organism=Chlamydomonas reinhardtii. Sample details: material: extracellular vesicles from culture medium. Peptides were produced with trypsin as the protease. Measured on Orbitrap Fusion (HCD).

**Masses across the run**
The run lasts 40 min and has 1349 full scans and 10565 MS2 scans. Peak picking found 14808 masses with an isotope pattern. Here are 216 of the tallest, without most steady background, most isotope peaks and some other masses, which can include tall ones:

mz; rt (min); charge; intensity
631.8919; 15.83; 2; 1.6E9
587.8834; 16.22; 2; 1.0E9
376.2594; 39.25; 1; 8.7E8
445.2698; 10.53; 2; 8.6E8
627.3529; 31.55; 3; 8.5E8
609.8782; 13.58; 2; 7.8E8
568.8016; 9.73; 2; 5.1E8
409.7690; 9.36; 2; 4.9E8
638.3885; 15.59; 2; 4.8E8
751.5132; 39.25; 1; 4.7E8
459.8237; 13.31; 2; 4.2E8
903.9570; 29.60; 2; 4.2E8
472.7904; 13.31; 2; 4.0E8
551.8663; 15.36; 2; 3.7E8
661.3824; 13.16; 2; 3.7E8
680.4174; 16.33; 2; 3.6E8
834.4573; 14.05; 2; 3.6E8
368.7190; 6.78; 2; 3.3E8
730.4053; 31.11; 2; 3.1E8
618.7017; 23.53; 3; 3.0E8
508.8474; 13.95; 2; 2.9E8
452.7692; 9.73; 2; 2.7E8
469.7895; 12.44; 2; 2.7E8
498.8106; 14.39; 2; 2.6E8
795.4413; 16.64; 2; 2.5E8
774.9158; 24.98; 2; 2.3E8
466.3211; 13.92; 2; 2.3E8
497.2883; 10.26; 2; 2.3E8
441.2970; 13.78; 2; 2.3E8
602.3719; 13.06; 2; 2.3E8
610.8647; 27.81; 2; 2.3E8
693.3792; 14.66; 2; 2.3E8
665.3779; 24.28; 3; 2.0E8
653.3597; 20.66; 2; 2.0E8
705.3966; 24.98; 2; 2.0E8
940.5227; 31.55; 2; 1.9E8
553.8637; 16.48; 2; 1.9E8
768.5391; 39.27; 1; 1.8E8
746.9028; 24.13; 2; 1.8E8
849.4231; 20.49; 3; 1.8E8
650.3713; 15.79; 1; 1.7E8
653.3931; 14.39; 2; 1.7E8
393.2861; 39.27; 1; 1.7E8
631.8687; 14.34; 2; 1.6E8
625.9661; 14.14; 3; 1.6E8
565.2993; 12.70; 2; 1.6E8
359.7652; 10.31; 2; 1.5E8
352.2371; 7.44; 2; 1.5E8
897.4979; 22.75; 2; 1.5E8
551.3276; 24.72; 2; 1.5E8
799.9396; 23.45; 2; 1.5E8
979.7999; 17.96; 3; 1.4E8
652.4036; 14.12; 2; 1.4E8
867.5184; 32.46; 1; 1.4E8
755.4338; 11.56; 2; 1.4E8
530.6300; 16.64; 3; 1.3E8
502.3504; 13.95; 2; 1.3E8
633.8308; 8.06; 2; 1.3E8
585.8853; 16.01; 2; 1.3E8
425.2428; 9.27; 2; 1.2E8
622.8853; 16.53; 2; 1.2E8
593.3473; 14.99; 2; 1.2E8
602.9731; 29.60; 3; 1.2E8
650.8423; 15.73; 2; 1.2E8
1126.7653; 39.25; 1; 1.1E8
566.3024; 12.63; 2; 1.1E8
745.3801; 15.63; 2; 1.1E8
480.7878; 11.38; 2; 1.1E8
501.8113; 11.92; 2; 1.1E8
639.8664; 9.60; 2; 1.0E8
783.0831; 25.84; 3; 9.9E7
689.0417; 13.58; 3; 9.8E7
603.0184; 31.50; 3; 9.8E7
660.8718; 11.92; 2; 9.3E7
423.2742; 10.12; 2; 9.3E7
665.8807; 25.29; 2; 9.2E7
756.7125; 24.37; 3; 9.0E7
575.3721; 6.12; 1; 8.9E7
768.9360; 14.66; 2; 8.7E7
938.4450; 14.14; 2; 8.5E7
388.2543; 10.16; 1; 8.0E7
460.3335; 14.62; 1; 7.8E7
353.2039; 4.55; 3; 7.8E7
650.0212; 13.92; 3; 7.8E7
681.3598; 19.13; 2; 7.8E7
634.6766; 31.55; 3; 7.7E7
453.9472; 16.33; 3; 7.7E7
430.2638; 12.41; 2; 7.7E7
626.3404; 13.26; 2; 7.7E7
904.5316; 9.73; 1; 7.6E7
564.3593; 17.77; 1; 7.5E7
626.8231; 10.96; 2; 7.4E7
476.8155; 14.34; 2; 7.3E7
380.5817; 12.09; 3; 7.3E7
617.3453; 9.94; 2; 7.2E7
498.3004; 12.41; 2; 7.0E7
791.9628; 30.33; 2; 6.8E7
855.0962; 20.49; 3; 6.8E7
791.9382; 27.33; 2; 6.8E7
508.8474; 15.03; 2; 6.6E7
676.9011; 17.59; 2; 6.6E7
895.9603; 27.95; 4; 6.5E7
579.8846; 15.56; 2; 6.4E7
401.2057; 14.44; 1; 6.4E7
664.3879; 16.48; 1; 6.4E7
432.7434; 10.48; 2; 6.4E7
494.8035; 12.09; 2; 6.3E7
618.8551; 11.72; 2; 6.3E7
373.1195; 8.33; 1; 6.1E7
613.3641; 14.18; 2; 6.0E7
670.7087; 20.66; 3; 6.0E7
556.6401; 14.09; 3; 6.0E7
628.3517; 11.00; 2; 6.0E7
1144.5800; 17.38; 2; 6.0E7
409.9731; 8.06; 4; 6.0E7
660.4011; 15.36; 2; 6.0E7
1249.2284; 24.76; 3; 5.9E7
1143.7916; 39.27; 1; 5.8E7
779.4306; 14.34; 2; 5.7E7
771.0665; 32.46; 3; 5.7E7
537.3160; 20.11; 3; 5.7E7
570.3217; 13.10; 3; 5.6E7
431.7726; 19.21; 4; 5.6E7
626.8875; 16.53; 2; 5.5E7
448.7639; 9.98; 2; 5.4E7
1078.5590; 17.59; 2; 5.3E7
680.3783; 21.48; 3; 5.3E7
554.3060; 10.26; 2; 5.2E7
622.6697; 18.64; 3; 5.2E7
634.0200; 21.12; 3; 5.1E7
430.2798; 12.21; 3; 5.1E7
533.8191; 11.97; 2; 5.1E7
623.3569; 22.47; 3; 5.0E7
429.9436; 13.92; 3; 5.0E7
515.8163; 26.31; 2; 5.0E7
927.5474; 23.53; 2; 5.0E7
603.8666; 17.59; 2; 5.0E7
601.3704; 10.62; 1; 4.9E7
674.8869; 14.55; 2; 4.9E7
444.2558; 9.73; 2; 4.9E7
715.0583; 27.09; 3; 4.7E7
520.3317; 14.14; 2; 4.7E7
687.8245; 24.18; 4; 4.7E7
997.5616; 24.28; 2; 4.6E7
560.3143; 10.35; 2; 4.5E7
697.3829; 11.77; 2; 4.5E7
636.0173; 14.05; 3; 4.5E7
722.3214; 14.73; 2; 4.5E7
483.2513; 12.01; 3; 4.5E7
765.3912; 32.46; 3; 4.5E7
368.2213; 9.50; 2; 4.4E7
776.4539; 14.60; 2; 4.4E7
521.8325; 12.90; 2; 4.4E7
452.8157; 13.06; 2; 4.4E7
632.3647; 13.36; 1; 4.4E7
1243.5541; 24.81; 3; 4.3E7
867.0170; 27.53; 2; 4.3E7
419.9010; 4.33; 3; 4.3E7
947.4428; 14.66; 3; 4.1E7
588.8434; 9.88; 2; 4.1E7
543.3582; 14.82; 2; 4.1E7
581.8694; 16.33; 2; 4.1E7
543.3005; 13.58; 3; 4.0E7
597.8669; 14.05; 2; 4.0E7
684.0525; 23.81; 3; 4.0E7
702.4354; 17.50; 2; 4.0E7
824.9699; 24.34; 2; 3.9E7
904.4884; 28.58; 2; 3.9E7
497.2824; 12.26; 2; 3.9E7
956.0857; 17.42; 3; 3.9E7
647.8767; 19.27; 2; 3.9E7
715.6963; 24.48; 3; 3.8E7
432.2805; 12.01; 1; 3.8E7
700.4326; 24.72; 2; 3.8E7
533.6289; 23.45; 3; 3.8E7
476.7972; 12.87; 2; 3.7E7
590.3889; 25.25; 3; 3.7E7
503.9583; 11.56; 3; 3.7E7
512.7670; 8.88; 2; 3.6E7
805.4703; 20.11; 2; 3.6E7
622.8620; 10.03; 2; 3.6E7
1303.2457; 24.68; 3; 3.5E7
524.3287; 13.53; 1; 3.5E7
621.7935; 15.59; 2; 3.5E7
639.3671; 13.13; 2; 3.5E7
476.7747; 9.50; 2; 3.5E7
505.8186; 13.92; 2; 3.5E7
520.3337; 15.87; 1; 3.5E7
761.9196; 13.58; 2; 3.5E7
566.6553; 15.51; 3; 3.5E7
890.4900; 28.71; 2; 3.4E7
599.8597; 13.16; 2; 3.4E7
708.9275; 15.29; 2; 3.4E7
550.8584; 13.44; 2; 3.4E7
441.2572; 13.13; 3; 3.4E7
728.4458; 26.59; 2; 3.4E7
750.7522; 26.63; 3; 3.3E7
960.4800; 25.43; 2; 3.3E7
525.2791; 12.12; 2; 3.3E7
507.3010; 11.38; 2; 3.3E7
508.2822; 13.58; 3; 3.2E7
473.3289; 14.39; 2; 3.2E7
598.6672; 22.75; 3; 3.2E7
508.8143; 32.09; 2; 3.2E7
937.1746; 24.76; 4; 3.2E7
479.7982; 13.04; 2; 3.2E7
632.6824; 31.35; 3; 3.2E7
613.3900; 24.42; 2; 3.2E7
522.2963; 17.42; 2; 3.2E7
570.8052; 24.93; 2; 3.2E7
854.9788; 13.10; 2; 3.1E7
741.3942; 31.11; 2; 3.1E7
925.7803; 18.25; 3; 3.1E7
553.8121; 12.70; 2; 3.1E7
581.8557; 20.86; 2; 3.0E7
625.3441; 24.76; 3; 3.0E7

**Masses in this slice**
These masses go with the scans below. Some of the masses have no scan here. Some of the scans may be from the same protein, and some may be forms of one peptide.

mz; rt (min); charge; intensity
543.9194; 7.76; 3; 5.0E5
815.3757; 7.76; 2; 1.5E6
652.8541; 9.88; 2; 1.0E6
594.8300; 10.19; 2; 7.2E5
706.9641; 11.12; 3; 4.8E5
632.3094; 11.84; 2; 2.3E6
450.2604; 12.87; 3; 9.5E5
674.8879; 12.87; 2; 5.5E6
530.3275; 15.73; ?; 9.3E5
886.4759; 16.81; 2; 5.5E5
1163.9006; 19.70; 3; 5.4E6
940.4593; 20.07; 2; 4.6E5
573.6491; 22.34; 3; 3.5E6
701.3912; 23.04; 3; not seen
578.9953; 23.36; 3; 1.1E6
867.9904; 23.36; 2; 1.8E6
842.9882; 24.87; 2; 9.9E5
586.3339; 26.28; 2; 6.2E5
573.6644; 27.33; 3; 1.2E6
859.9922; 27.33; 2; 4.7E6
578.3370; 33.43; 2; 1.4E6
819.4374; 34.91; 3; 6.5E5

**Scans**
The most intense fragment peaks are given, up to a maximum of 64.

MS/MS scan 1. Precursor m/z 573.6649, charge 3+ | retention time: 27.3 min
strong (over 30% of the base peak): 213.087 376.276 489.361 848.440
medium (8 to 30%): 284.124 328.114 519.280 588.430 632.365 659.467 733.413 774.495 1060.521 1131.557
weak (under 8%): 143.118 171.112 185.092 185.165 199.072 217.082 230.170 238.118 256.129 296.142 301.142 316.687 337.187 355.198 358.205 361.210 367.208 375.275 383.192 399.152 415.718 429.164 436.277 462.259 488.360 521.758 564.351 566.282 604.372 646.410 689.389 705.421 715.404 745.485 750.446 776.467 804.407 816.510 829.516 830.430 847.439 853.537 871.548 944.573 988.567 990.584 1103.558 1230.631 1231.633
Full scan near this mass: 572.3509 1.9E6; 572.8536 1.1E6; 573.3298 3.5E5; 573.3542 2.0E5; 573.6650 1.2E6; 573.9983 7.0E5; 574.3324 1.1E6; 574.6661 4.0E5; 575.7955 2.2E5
Explained peaks:
y2 489.36
b6 848.44
y1 376.28
internal-DP 213.09
y3 588.43
b4 632.37
b5 733.41
internal-PDA 284.12
b3 519.28
b8 1060.52
y4 659.47
b9 1131.56
y5 774.50
internal-DPD 328.11
whole tag 230.17
y6 871.55
a4 604.37
b5-H2O 715.40
b6-H2O 830.43
internal-TD 217.08
y6(2+) 436.28
internal-DP-CO 185.09
b2 462.26
b1 361.21
internal-PDAV 383.19
internal-DPDA 399.15
internal-GL-CO 143.12
internal-GL 171.11
b10 iso1 1231.63
a5 705.42
a9 1103.56
b10 1230.63
internal-TDPD 429.16
y6-H2O 853.54
internal-TD-H2O 199.07
Possible peptides:
- (+229.16)-MTGLTDPDAVLK(+229.16) (near certain)

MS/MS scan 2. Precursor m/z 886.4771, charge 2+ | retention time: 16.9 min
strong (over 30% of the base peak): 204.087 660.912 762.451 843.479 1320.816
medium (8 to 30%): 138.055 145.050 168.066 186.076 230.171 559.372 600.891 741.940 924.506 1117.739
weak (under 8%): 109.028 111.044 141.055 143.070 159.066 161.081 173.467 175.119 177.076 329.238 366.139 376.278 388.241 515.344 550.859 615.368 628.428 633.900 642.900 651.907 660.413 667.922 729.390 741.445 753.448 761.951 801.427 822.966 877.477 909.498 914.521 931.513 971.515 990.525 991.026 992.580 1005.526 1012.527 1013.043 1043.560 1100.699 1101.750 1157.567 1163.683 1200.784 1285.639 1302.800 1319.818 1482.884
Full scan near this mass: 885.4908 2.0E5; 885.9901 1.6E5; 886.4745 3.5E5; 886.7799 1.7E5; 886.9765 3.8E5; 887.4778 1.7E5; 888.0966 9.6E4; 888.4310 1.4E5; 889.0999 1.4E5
Explained peaks:
whole tag 230.17
b8 1043.56
y7 729.39
p-H2O(2+) 877.48
b6 801.43
b4 615.37
y1 175.12
y11 1157.57
b7 914.52
b2 388.24
y9 971.52
y12 1285.64
Possible peptides:
- (+229.16)-GTVQGELEGPTEAVR (very likely)

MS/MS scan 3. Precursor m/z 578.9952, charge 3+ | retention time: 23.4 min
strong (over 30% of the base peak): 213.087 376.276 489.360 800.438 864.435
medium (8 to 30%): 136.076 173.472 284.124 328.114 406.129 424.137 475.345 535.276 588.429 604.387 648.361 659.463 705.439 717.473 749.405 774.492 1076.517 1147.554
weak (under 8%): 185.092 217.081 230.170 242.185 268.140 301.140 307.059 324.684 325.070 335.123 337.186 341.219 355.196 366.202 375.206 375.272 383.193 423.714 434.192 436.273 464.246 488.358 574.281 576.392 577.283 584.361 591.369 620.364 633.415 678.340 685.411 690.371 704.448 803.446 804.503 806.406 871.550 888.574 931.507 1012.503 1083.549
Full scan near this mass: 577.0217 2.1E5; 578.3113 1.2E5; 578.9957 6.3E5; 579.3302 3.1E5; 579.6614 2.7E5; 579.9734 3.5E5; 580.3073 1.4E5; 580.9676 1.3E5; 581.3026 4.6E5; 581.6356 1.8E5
Relative to scan 1, the neutral mass is about 15.99 Da heavier. The peaks in common include that scan's y1, y2, y3, y4, y5, y6 and y6(2+). Shifted by that mass: that scan's b3 to 535.28, b4 to 648.36, b5 to 749.41, b6 to 864.44, b8 to 1076.52.
Explained peaks:
y2 489.36
b6 864.44
y1 376.28
internal-DP 213.09
b6-CH4SO 800.44
y3 588.43
b4 648.36
internal-PDA 284.12
b5 749.41
b3 535.28
b9 1147.55
y4 659.46
b8 1076.52
y5 774.49
internal-DPD 328.11
y6 871.55
whole tag 230.17
b5-CH4SO 685.41
internal-TD 217.08
b9-CH4SO 1083.55
y6(2+) 436.27
y10-H2O(2+) 620.36
internal-PDAV 383.19
internal-DP-CO 185.09
b4-CH4SO 584.36
Possible peptides:
- (+229.16)-M(+15.99)TGLTDPDAVLK(+229.16) (near certain)

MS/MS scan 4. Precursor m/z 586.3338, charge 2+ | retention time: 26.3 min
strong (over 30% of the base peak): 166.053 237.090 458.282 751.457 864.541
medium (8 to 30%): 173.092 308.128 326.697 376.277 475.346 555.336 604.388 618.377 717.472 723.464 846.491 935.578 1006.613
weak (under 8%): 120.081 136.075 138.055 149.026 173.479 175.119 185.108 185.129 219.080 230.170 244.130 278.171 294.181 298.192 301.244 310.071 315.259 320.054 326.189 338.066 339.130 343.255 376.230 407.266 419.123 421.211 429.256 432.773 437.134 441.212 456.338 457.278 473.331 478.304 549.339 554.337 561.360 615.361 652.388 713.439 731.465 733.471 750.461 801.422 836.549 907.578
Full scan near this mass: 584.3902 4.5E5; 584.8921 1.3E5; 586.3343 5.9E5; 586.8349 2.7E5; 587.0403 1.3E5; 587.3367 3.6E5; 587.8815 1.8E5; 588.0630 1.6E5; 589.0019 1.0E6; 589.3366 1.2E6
Explained peaks:
b5 751.46
b2 458.28
y1 166.05
y2 237.09
b6 864.54
b7 935.58
b3 555.34
y2-CH4SO 173.09
a5 723.46
b8 1006.61
y3 308.13
whole tag 230.17
b1 343.26
p-CH4SO(2+) 554.34
a6 836.55
internal-PPVLA 478.30
internal-PPVL 407.27
b4 652.39
a1 315.26
y4 421.21
internal-LA 185.13
internal-PPVLAA 549.34
a7 907.58
internal-PPV 294.18
y3-CH4SO 244.13
y2-H2O 219.08
Possible peptides:
- (+229.16)-LDPPVLAAM(+15.99) (near certain)

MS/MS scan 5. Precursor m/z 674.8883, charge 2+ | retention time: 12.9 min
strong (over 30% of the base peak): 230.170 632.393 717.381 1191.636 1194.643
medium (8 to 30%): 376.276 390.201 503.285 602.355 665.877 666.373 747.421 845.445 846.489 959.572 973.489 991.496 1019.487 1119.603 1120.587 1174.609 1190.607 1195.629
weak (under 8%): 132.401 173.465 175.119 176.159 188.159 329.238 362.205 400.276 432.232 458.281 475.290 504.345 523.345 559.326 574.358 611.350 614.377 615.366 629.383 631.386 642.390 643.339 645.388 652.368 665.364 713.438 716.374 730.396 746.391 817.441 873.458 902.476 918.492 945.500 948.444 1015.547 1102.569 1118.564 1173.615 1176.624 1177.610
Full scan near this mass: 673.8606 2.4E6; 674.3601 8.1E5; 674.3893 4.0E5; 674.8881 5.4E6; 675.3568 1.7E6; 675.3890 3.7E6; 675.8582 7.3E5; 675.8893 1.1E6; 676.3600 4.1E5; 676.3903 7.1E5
Explained peaks:
b4 717.38
whole tag 230.17
y3 632.39
b1 390.20
y4 747.42
y1 376.28
y5 846.49
p-NH3(2+) 666.37
b2 503.29
y6 959.57
b3 602.36
b5 845.45
b6 973.49
p-H2O(2+) 665.88
y3-NH3 615.37
a1 362.21
a2 475.29
a6 945.50
y4-NH3 730.40
a5 817.44
a3 574.36
Possible peptides:
- (+229.16)-C(+57.02)LVDQQK(+229.16) (very likely)

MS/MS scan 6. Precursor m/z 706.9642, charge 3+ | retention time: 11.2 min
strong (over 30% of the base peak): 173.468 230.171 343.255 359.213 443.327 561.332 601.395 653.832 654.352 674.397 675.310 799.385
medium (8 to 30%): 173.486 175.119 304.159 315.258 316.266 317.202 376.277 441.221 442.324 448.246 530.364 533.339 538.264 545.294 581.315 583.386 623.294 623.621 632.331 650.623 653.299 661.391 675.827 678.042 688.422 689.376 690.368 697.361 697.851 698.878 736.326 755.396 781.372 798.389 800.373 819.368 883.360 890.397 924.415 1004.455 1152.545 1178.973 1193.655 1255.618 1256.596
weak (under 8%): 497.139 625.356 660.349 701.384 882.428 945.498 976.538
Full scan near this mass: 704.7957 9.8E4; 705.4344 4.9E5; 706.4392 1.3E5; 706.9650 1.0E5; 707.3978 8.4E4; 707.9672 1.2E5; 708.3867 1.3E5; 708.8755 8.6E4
Explained peaks: -
Possible peptides: unassigned

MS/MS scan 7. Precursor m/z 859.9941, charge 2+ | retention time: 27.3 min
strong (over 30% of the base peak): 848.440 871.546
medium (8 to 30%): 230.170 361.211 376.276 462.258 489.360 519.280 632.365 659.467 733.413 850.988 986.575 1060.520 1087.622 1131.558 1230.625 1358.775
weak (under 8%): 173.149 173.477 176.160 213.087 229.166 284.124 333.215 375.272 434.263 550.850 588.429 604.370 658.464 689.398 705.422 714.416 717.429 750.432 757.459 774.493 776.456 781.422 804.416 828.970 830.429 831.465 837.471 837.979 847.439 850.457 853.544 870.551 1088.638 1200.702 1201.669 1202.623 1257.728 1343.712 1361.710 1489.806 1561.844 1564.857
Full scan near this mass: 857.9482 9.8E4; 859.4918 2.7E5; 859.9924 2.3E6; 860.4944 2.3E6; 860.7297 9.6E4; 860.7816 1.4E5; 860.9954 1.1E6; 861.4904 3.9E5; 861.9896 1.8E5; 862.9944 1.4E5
The same neutral mass as scan 1, at another charge and at about the same time. Shared peaks include that scan's b9, b10, y1, y2, y3, y4, y5 and y6.
Explained peaks:
b6 848.44
y6 871.55
y4 659.47
whole tag 230.17
b8 1060.52
y1 376.28
y2 489.36
b1 361.21
b4 632.37
p-H2O(2+) 850.99
b10 1230.63
y8 1087.62
b9 1131.56
b5 733.41
b2 462.26
b3 519.28
y7 986.58
y11 1358.78
b11 1343.71
y10 1257.73
y3 588.43
a1 333.22
a4 604.37
b6-H2O 830.43
y9 1200.70
y5 774.49
a2 434.26
y6-H2O 853.54
a5 705.42
internal-PDA 284.12
a10 1202.62
internal-DP 213.09
Possible peptides:
- (+229.16)-MTGLTDPDAVLK(+229.16) (near certain)

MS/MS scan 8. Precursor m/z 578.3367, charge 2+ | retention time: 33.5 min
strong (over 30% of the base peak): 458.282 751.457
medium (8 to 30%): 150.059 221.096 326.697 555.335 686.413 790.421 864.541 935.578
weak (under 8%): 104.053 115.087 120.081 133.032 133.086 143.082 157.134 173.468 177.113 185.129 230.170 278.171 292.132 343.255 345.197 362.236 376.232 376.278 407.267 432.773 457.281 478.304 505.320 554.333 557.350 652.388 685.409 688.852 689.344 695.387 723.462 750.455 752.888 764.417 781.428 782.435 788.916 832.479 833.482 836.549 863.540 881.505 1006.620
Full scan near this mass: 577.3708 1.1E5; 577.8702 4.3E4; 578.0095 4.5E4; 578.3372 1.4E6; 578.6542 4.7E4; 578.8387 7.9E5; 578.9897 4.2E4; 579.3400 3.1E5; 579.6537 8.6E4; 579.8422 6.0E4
Compared with scan 4, this peptide measures about 15.99 Da lighter. Shared peaks include that scan's b1, b2, b3, b4, b5, b6, b7 and b8. Shifted by that mass: scan 4's y1 to 150.06, y2 to 221.10, y3 to 292.13.
Explained peaks:
b5 751.46
b2 458.28
b6 864.54
b3 555.34
y1 150.06
y2 221.10
b7 935.58
a5 723.46
b4 652.39
whole tag 230.17
internal-LA 185.13
internal-AA 143.08
b1 343.26
a6 836.55
b8 1006.62
internal-PPVLA 478.30
internal-AA-CO 115.09
internal-PPVL 407.27
y3 292.13
internal-LA-CO 157.13
imm. M 104.05
Possible peptides:
- (+229.16)-LDPPVLAAM (near certain)

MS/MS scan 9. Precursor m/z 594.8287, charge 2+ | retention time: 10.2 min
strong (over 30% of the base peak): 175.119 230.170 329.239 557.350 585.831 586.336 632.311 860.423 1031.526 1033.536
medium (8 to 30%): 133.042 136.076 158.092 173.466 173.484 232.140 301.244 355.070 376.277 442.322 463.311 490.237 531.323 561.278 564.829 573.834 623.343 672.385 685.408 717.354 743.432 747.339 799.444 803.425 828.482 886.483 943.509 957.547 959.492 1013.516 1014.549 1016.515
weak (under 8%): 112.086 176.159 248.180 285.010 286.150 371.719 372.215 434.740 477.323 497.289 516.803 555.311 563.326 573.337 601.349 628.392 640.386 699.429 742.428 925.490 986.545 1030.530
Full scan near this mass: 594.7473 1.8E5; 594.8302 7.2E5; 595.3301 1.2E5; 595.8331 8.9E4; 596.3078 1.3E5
Explained peaks:
y8 632.31
b3 557.35
whole tag 230.17
y10 860.42
y1 175.12
b1 329.24
p-H2O(2+) 585.83
y9 747.34
a1 301.24
b10 1014.55
b9 943.51
y7 561.28
b2 442.32
y1-NH3 158.09
b8 886.48
b5 685.41
b4 628.39
b6 742.43
y3-NH3 286.15
b9-H2O 925.49
a10 986.55
imm. R-NH3 112.09
Possible peptides:
- (+229.16)-VLDAGGGSGAR (near certain)

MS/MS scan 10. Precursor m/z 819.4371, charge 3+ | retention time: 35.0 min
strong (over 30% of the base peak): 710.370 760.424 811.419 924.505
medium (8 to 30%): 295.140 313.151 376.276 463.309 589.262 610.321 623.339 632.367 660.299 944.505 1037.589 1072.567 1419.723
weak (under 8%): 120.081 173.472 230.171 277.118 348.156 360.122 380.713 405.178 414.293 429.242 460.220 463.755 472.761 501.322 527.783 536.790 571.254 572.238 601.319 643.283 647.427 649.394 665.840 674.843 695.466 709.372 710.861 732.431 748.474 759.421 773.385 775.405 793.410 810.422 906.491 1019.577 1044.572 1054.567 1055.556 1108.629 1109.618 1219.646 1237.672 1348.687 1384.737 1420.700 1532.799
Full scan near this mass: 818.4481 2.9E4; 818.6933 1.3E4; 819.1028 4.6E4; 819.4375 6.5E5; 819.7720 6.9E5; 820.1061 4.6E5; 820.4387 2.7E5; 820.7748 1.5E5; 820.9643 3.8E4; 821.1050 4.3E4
Explained peaks:
b5 760.42
y5 811.42
y4 710.37
y6 924.51
b8 1072.57
y3 623.34
y2 463.31
internal-PSQFE 589.26
b4 632.37
y1 376.28
internal-QPS 313.15
internal-PSQFEA 660.30
b7 944.51
internal-QPS-H2O 295.14
y7 1037.59
b11 1419.72
y8 1108.63
a5 732.43
internal-FEA 348.16
internal-FE 277.12
whole tag 230.17
b3 501.32
imm. F 120.08
b9 1219.65
y9 1237.67
b10 1348.69
b2 414.29
y6-H2O 906.49
b8-H2O 1054.57
internal-LSMQ 460.22
y5-H2O 793.41
b12 1532.80
y10 1384.74
y7-H2O 1019.58
internal-QFE 405.18
a8 1044.57
Possible peptides:
- (+229.16)-ALSMQPSQFEALLTSC(+57.02)SK(+229.16) (near certain)

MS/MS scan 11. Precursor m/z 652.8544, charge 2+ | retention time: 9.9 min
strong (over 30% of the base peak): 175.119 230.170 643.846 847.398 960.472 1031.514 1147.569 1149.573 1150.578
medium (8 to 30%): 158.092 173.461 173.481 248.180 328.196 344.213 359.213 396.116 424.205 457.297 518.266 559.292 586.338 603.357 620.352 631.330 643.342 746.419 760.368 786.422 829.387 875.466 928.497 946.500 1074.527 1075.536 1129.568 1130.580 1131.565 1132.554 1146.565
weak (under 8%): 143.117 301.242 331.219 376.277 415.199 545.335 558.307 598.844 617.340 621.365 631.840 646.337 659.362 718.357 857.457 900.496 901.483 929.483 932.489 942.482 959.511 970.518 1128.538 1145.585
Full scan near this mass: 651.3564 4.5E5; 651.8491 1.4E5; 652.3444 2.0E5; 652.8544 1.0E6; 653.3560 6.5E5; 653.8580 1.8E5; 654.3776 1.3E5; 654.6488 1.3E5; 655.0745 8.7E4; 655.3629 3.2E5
Explained peaks:
y1 175.12
b6 847.40
whole tag 230.17
p-H2O(2+) 643.85
b7 960.47
b8 1031.51
y9 946.50
b9 1130.58
y7 746.42
b6-H2O 829.39
b1 359.21
b5 760.37
b3 559.29
y9-H2O 928.50
y8 875.47
y3-NH3 328.20
y1-NH3 158.09
y9-NH3 929.48
b7-H2O 942.48
y8-H2O 857.46
a1 331.22
a7 932.49
y5 545.34
b4 646.34
Possible peptides:
- (+229.16)-EAESNSLAVR (near certain)

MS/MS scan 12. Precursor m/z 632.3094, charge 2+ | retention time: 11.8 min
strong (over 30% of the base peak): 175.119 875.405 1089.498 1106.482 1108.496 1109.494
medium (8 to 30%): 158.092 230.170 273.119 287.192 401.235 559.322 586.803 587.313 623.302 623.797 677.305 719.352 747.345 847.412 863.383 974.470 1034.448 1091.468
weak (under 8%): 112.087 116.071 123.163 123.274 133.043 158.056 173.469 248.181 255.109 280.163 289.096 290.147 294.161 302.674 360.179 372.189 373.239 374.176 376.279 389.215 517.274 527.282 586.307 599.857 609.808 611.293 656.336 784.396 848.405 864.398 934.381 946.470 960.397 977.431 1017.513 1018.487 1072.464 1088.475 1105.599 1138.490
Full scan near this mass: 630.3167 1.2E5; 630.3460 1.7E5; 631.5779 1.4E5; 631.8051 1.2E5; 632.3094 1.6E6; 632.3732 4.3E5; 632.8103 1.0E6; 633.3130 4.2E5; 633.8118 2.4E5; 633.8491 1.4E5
Explained peaks:
y1 175.12
b7 1089.50
b5 875.41
b3 587.31
p-NH3(2+) 623.80
b4 747.35
whole tag 230.17
b2 401.24
b6 974.47
y2-NH3 273.12
a3 559.32
p-H2O(2+) 623.30
y6 863.38
y5 677.31
a5 847.41
a4 719.35
y1-NH3 158.09
b1 287.19
y7 977.43
y4 517.27
y3-NH3 372.19
imm. R-NH3 112.09
y2 290.15
y7-NH3 960.40
b7-NH3 1072.46
y3 389.22
internal-C(+57.02)Q 289.10
imm. C(cam) 133.04
a2 373.24
Possible peptides:
- (+229.16)-GNWC(+57.02)QVDR (near certain)

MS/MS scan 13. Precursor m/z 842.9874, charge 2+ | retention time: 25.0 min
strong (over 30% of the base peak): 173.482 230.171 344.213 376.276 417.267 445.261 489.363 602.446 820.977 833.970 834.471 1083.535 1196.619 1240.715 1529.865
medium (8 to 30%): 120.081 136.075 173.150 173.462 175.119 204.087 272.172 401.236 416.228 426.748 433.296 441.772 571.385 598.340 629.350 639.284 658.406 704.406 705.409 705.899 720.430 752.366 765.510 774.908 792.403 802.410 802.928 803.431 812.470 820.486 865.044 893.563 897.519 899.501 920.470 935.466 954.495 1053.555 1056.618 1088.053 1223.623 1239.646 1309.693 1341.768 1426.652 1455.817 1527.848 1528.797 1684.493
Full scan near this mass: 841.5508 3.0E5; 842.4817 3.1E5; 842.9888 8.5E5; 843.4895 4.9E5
Explained peaks:
y8 1240.72
whole tag 230.17
y1 376.28
b2 445.26
p-NH3(2+) 834.47
b8 1196.62
b1 344.21
y2 489.36
b7 1083.54
y3 602.45
a2 417.27
b9 1309.69
b6 920.47
y4 765.51
y5 893.56
y9 1341.77
b5 792.40
b4 629.35
imm. Y 136.08
y6 1056.62
internal-PSYQYL 752.37
Possible peptides:
- (+229.16)-NTPSYQYLIK(+229.16) (near certain)

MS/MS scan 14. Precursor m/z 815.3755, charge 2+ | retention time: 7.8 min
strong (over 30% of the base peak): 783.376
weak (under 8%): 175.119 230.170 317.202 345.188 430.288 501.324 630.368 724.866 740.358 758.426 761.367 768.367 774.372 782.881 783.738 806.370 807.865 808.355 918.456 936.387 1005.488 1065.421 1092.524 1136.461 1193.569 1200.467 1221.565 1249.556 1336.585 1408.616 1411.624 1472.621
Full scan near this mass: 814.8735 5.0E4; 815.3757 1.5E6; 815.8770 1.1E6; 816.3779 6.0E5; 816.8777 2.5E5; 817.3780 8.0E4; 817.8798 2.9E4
Explained peaks:
p-CH4SO(2+) 783.38
b4 630.37
y10-CH4SO 1136.46
b9 1221.57
b1 317.20
whole tag 230.17
b2 430.29
b3 501.32
b5 758.43
p-H2O(2+) 806.37
a9 1193.57
y11-CH4SO 1249.56
y8-CH4SO 936.39
b6 918.46
b7 1005.49
y1 175.12
y3-CH4SO 345.19
b8 1092.52
y10 1200.47
Possible peptides:
- (+229.16)-SLAEQC(+57.02)SSEM(+15.99)SR (very likely)

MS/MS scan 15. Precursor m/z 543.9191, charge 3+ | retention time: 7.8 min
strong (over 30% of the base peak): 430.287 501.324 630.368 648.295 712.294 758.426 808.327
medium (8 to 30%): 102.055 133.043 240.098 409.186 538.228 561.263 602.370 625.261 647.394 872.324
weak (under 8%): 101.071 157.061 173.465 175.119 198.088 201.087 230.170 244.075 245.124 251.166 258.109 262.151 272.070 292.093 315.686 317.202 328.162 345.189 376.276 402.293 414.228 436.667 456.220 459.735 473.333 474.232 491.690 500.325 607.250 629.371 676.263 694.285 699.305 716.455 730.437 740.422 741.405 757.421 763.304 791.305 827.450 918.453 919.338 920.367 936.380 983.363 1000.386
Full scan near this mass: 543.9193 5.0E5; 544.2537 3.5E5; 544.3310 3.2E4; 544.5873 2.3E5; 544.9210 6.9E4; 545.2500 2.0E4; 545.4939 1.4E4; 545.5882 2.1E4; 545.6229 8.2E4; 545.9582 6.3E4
The same neutral mass as scan 14, in a different charge state and at about the same time. The peaks in common include that scan's b1, b2, b3, b4, b5, b6 and y1.
Explained peaks:
b3 501.32
b4 630.37
y6 712.29
b2 430.29
y6-CH4SO 648.30
b5 758.43
y7-CH4SO 808.33
y5 625.26
y7 872.32
y5-CH4SO 561.26
imm. C(cam) 133.04
y4 538.23
imm. E 102.06
a4 602.37
internal-EQ-H2O 240.10
y3 409.19
b1 317.20
y4-CH4SO 474.23
imm. Q 101.07
y3-CH4SO 345.19
y2 262.15
y1 175.12
a3 473.33
whole tag 230.17
a2 402.29
y8-H2O(2+) 491.69
y6-H2O 694.29
y8-CH4SO 936.38
y8-NH3 983.36
internal-EQ 258.11
b5-H2O 740.42
y2-NH3 245.12
b6 918.45
y7(2+) 436.67
internal-AE 201.09
y5-H2O 607.25
y8 1000.39
b5-NH3 741.41
Possible peptides:
- (+229.16)-SLAEQC(+57.02)SSEM(+15.99)SR (near certain)

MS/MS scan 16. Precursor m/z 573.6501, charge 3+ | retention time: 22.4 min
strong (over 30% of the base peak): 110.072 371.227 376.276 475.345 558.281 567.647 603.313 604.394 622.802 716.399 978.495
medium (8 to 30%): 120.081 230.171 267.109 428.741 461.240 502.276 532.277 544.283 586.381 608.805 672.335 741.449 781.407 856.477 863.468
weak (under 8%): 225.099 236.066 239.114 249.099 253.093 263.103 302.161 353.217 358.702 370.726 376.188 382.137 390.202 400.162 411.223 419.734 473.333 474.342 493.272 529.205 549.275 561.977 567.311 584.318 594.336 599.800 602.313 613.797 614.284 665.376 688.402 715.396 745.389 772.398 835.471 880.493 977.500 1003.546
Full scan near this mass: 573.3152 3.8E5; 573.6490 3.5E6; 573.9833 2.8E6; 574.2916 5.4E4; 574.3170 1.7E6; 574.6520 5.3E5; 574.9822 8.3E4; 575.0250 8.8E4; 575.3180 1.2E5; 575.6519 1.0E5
Explained peaks:
y2 475.35
y3 604.39
b7 978.50
b4 603.31
b5 716.40
imm. H 110.07
y1 376.28
y4(2+) 371.23
p-H2O(3+) 567.65
b9(2+) 622.80
b8(2+) 558.28
y4 741.45
b3 532.28
imm. F 120.08
y5 856.48
b6 863.47
y5(2+) 428.74
whole tag 230.17
y6(2+) 502.28
internal-HE 267.11
b2 461.24
y3-H2O 586.38
b10(2+) 672.34
b1 390.20
y6 1003.55
internal-DH 253.09
internal-DH-CO 225.10
internal-DHE 382.14
b9-H2O(2+) 613.80
a5 688.40
y10(2+) 665.38
internal-FD 263.10
y6-H2O(2+) 493.27
internal-LFD 376.19
internal-FDH 400.16
y5-H2O(2+) 419.73
a6 835.47
internal-HE-CO 239.11
b8-H2O(2+) 549.28
y8(2+) 594.34
internal-HE-H2O 249.10
internal-FDHE 529.21
Possible peptides:
- (+229.16)-C(+57.02)AAALFDHEVK(+229.16) (near certain)

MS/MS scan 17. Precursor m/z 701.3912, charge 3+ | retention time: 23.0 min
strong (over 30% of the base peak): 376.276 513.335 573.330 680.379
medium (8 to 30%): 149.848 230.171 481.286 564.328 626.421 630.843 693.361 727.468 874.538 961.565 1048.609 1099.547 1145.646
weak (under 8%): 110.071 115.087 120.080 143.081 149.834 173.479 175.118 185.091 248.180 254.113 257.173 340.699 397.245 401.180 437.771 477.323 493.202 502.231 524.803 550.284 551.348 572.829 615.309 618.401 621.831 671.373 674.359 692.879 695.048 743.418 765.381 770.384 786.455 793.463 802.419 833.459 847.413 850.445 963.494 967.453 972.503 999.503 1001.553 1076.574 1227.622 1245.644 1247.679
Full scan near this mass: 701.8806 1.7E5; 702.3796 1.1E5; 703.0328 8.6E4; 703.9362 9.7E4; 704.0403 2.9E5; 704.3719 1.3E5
Explained peaks:
y12 1099.55
whole tag 230.17
imm. H 110.07
b4(2+) 340.70
y8 674.36
b5 793.46
y1 175.12
y9 802.42
b5(2+) 397.25
y12(2+) 550.28
b12(2+) 743.42
b3 551.35
Possible peptides:
- (+229.16)-ALHELPLPAEQGGGGTGLR (likely)

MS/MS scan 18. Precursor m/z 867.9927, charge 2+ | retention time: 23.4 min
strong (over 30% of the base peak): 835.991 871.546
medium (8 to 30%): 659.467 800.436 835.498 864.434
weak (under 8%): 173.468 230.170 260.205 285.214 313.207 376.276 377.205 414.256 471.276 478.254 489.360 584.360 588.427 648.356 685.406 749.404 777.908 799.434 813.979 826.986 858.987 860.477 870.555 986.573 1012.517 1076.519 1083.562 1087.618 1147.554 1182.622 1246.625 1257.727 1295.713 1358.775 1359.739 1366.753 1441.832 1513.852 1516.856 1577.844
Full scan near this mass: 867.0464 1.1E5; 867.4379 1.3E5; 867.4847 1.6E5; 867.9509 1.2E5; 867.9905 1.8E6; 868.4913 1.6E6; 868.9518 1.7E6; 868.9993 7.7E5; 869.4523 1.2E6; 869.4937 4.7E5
The same neutral mass as scan 3, at another charge and at about the same time. Shared peaks include that scan's b6, b8, b9, y1, y2, y3, y4 and y6.
Explained peaks:
p-CH4SO(2+) 835.99
y6 871.55
b6-CH4SO 800.44
b6 864.43
y4 659.47
y1 376.28
whole tag 230.17
y2 489.36
b8-CH4SO 1012.52
y10 1257.73
y8 1087.62
y7 986.57
y11 1358.78
b4-CH4SO 584.36
b8 1076.52
b10-CH4SO 1182.62
p-H2O(2+) 858.99
b11-CH4SO 1295.71
b1 377.21
y3 588.43
b5-CH4SO 685.41
b9 1147.55
b4 648.36
b3-CH4SO 471.28
b5 749.40
b2-CH4SO 414.26
b2 478.25
b10 1246.63
Possible peptides:
- (+229.16)-M(+15.99)TGLTDPDAVLK(+229.16) (near certain)

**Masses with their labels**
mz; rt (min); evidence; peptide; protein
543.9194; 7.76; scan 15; (+229.16)-SLAEQC(+57.02)SSEM(+15.99)SR; Golgi apparatus protein 1 (A8JFZ2)
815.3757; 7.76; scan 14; (+229.16)-SLAEQC(+57.02)SSEM(+15.99)SR; Golgi apparatus protein 1 (A8JFZ2)
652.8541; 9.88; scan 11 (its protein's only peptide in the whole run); (+229.16)-EAESNSLAVR; threonine--tRNA ligase (A0A2K3D985) (rests on one peptide)
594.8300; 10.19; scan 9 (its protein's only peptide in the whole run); (+229.16)-VLDAGGGSGAR; O-fucosyltransferase family protein (A0A2K3E2W2) (rests on one peptide)
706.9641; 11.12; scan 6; not assigned; -
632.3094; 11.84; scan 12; (+229.16)-GNWC(+57.02)QVDR; Uncharacterized protein (A8J064)
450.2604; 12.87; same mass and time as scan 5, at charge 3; (+229.16)-C(+57.02)LVDQQK(+229.16); Golgi apparatus protein 1 (A8JFZ2)
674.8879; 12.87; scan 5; (+229.16)-C(+57.02)LVDQQK(+229.16); Golgi apparatus protein 1 (A8JFZ2)
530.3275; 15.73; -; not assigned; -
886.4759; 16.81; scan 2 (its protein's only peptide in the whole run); (+229.16)-GTVQGELEGPTEAVR; acylphosphatase (A0A2K3D6U7) (rests on one peptide)
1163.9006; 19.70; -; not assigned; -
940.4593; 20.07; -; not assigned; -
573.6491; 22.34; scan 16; (+229.16)-C(+57.02)AAALFDHEVK(+229.16); Golgi apparatus protein 1 (A8JFZ2)
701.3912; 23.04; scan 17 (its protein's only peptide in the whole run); (+229.16)-ALHELPLPAEQGGGGTGLR (uncertain); Uncharacterized protein (A0A2K3CQZ8), if the peptide is right (rests on one peptide)
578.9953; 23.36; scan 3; (+229.16)-M(+15.99)TGLTDPDAVLK(+229.16); Pherophorin domain-containing protein (A0A2K3D874)
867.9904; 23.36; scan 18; (+229.16)-M(+15.99)TGLTDPDAVLK(+229.16); Pherophorin domain-containing protein (A0A2K3D874)
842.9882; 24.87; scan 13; (+229.16)-NTPSYQYLIK(+229.16); Uncharacterized protein (A8J064)
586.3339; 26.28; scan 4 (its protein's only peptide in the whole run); (+229.16)-LDPPVLAAM(+15.99); EF-hand domain-containing protein (A8IXR0) (rests on one peptide)
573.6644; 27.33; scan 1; (+229.16)-MTGLTDPDAVLK(+229.16); Pherophorin domain-containing protein (A0A2K3D874)
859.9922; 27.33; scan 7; (+229.16)-MTGLTDPDAVLK(+229.16); Pherophorin domain-containing protein (A0A2K3D874)
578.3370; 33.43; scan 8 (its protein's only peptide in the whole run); (+229.16)-LDPPVLAAM; EF-hand domain-containing protein (A8IXR0) (rests on one peptide)
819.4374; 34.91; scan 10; (+229.16)-ALSMQPSQFEALLTSC(+57.02)SK(+229.16); Pherophorin domain-containing protein (A0A2K3D874)

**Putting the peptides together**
- Scans 1, 3, 7, 10 and 18: 2 peptides of Pherophorin domain-containing protein (CHLRE_11g468800v5, A0A2K3D874). These scans cover residues 259-276 and 285-296 of its 469 residues.
- Scans 5, 14, 15 and 16: 3 peptides of Golgi apparatus protein 1 (CHLRE_01g005050v5, A8JFZ2). These scans cover residues 244-250, 403-413 and 702-713 of its 870 residues.
- Scans 12 and 13: 2 peptides of Uncharacterized protein (CHLRE_09g392319v5, A8J064). These scans cover residues 420-429 and 747-754 of its 951 residues.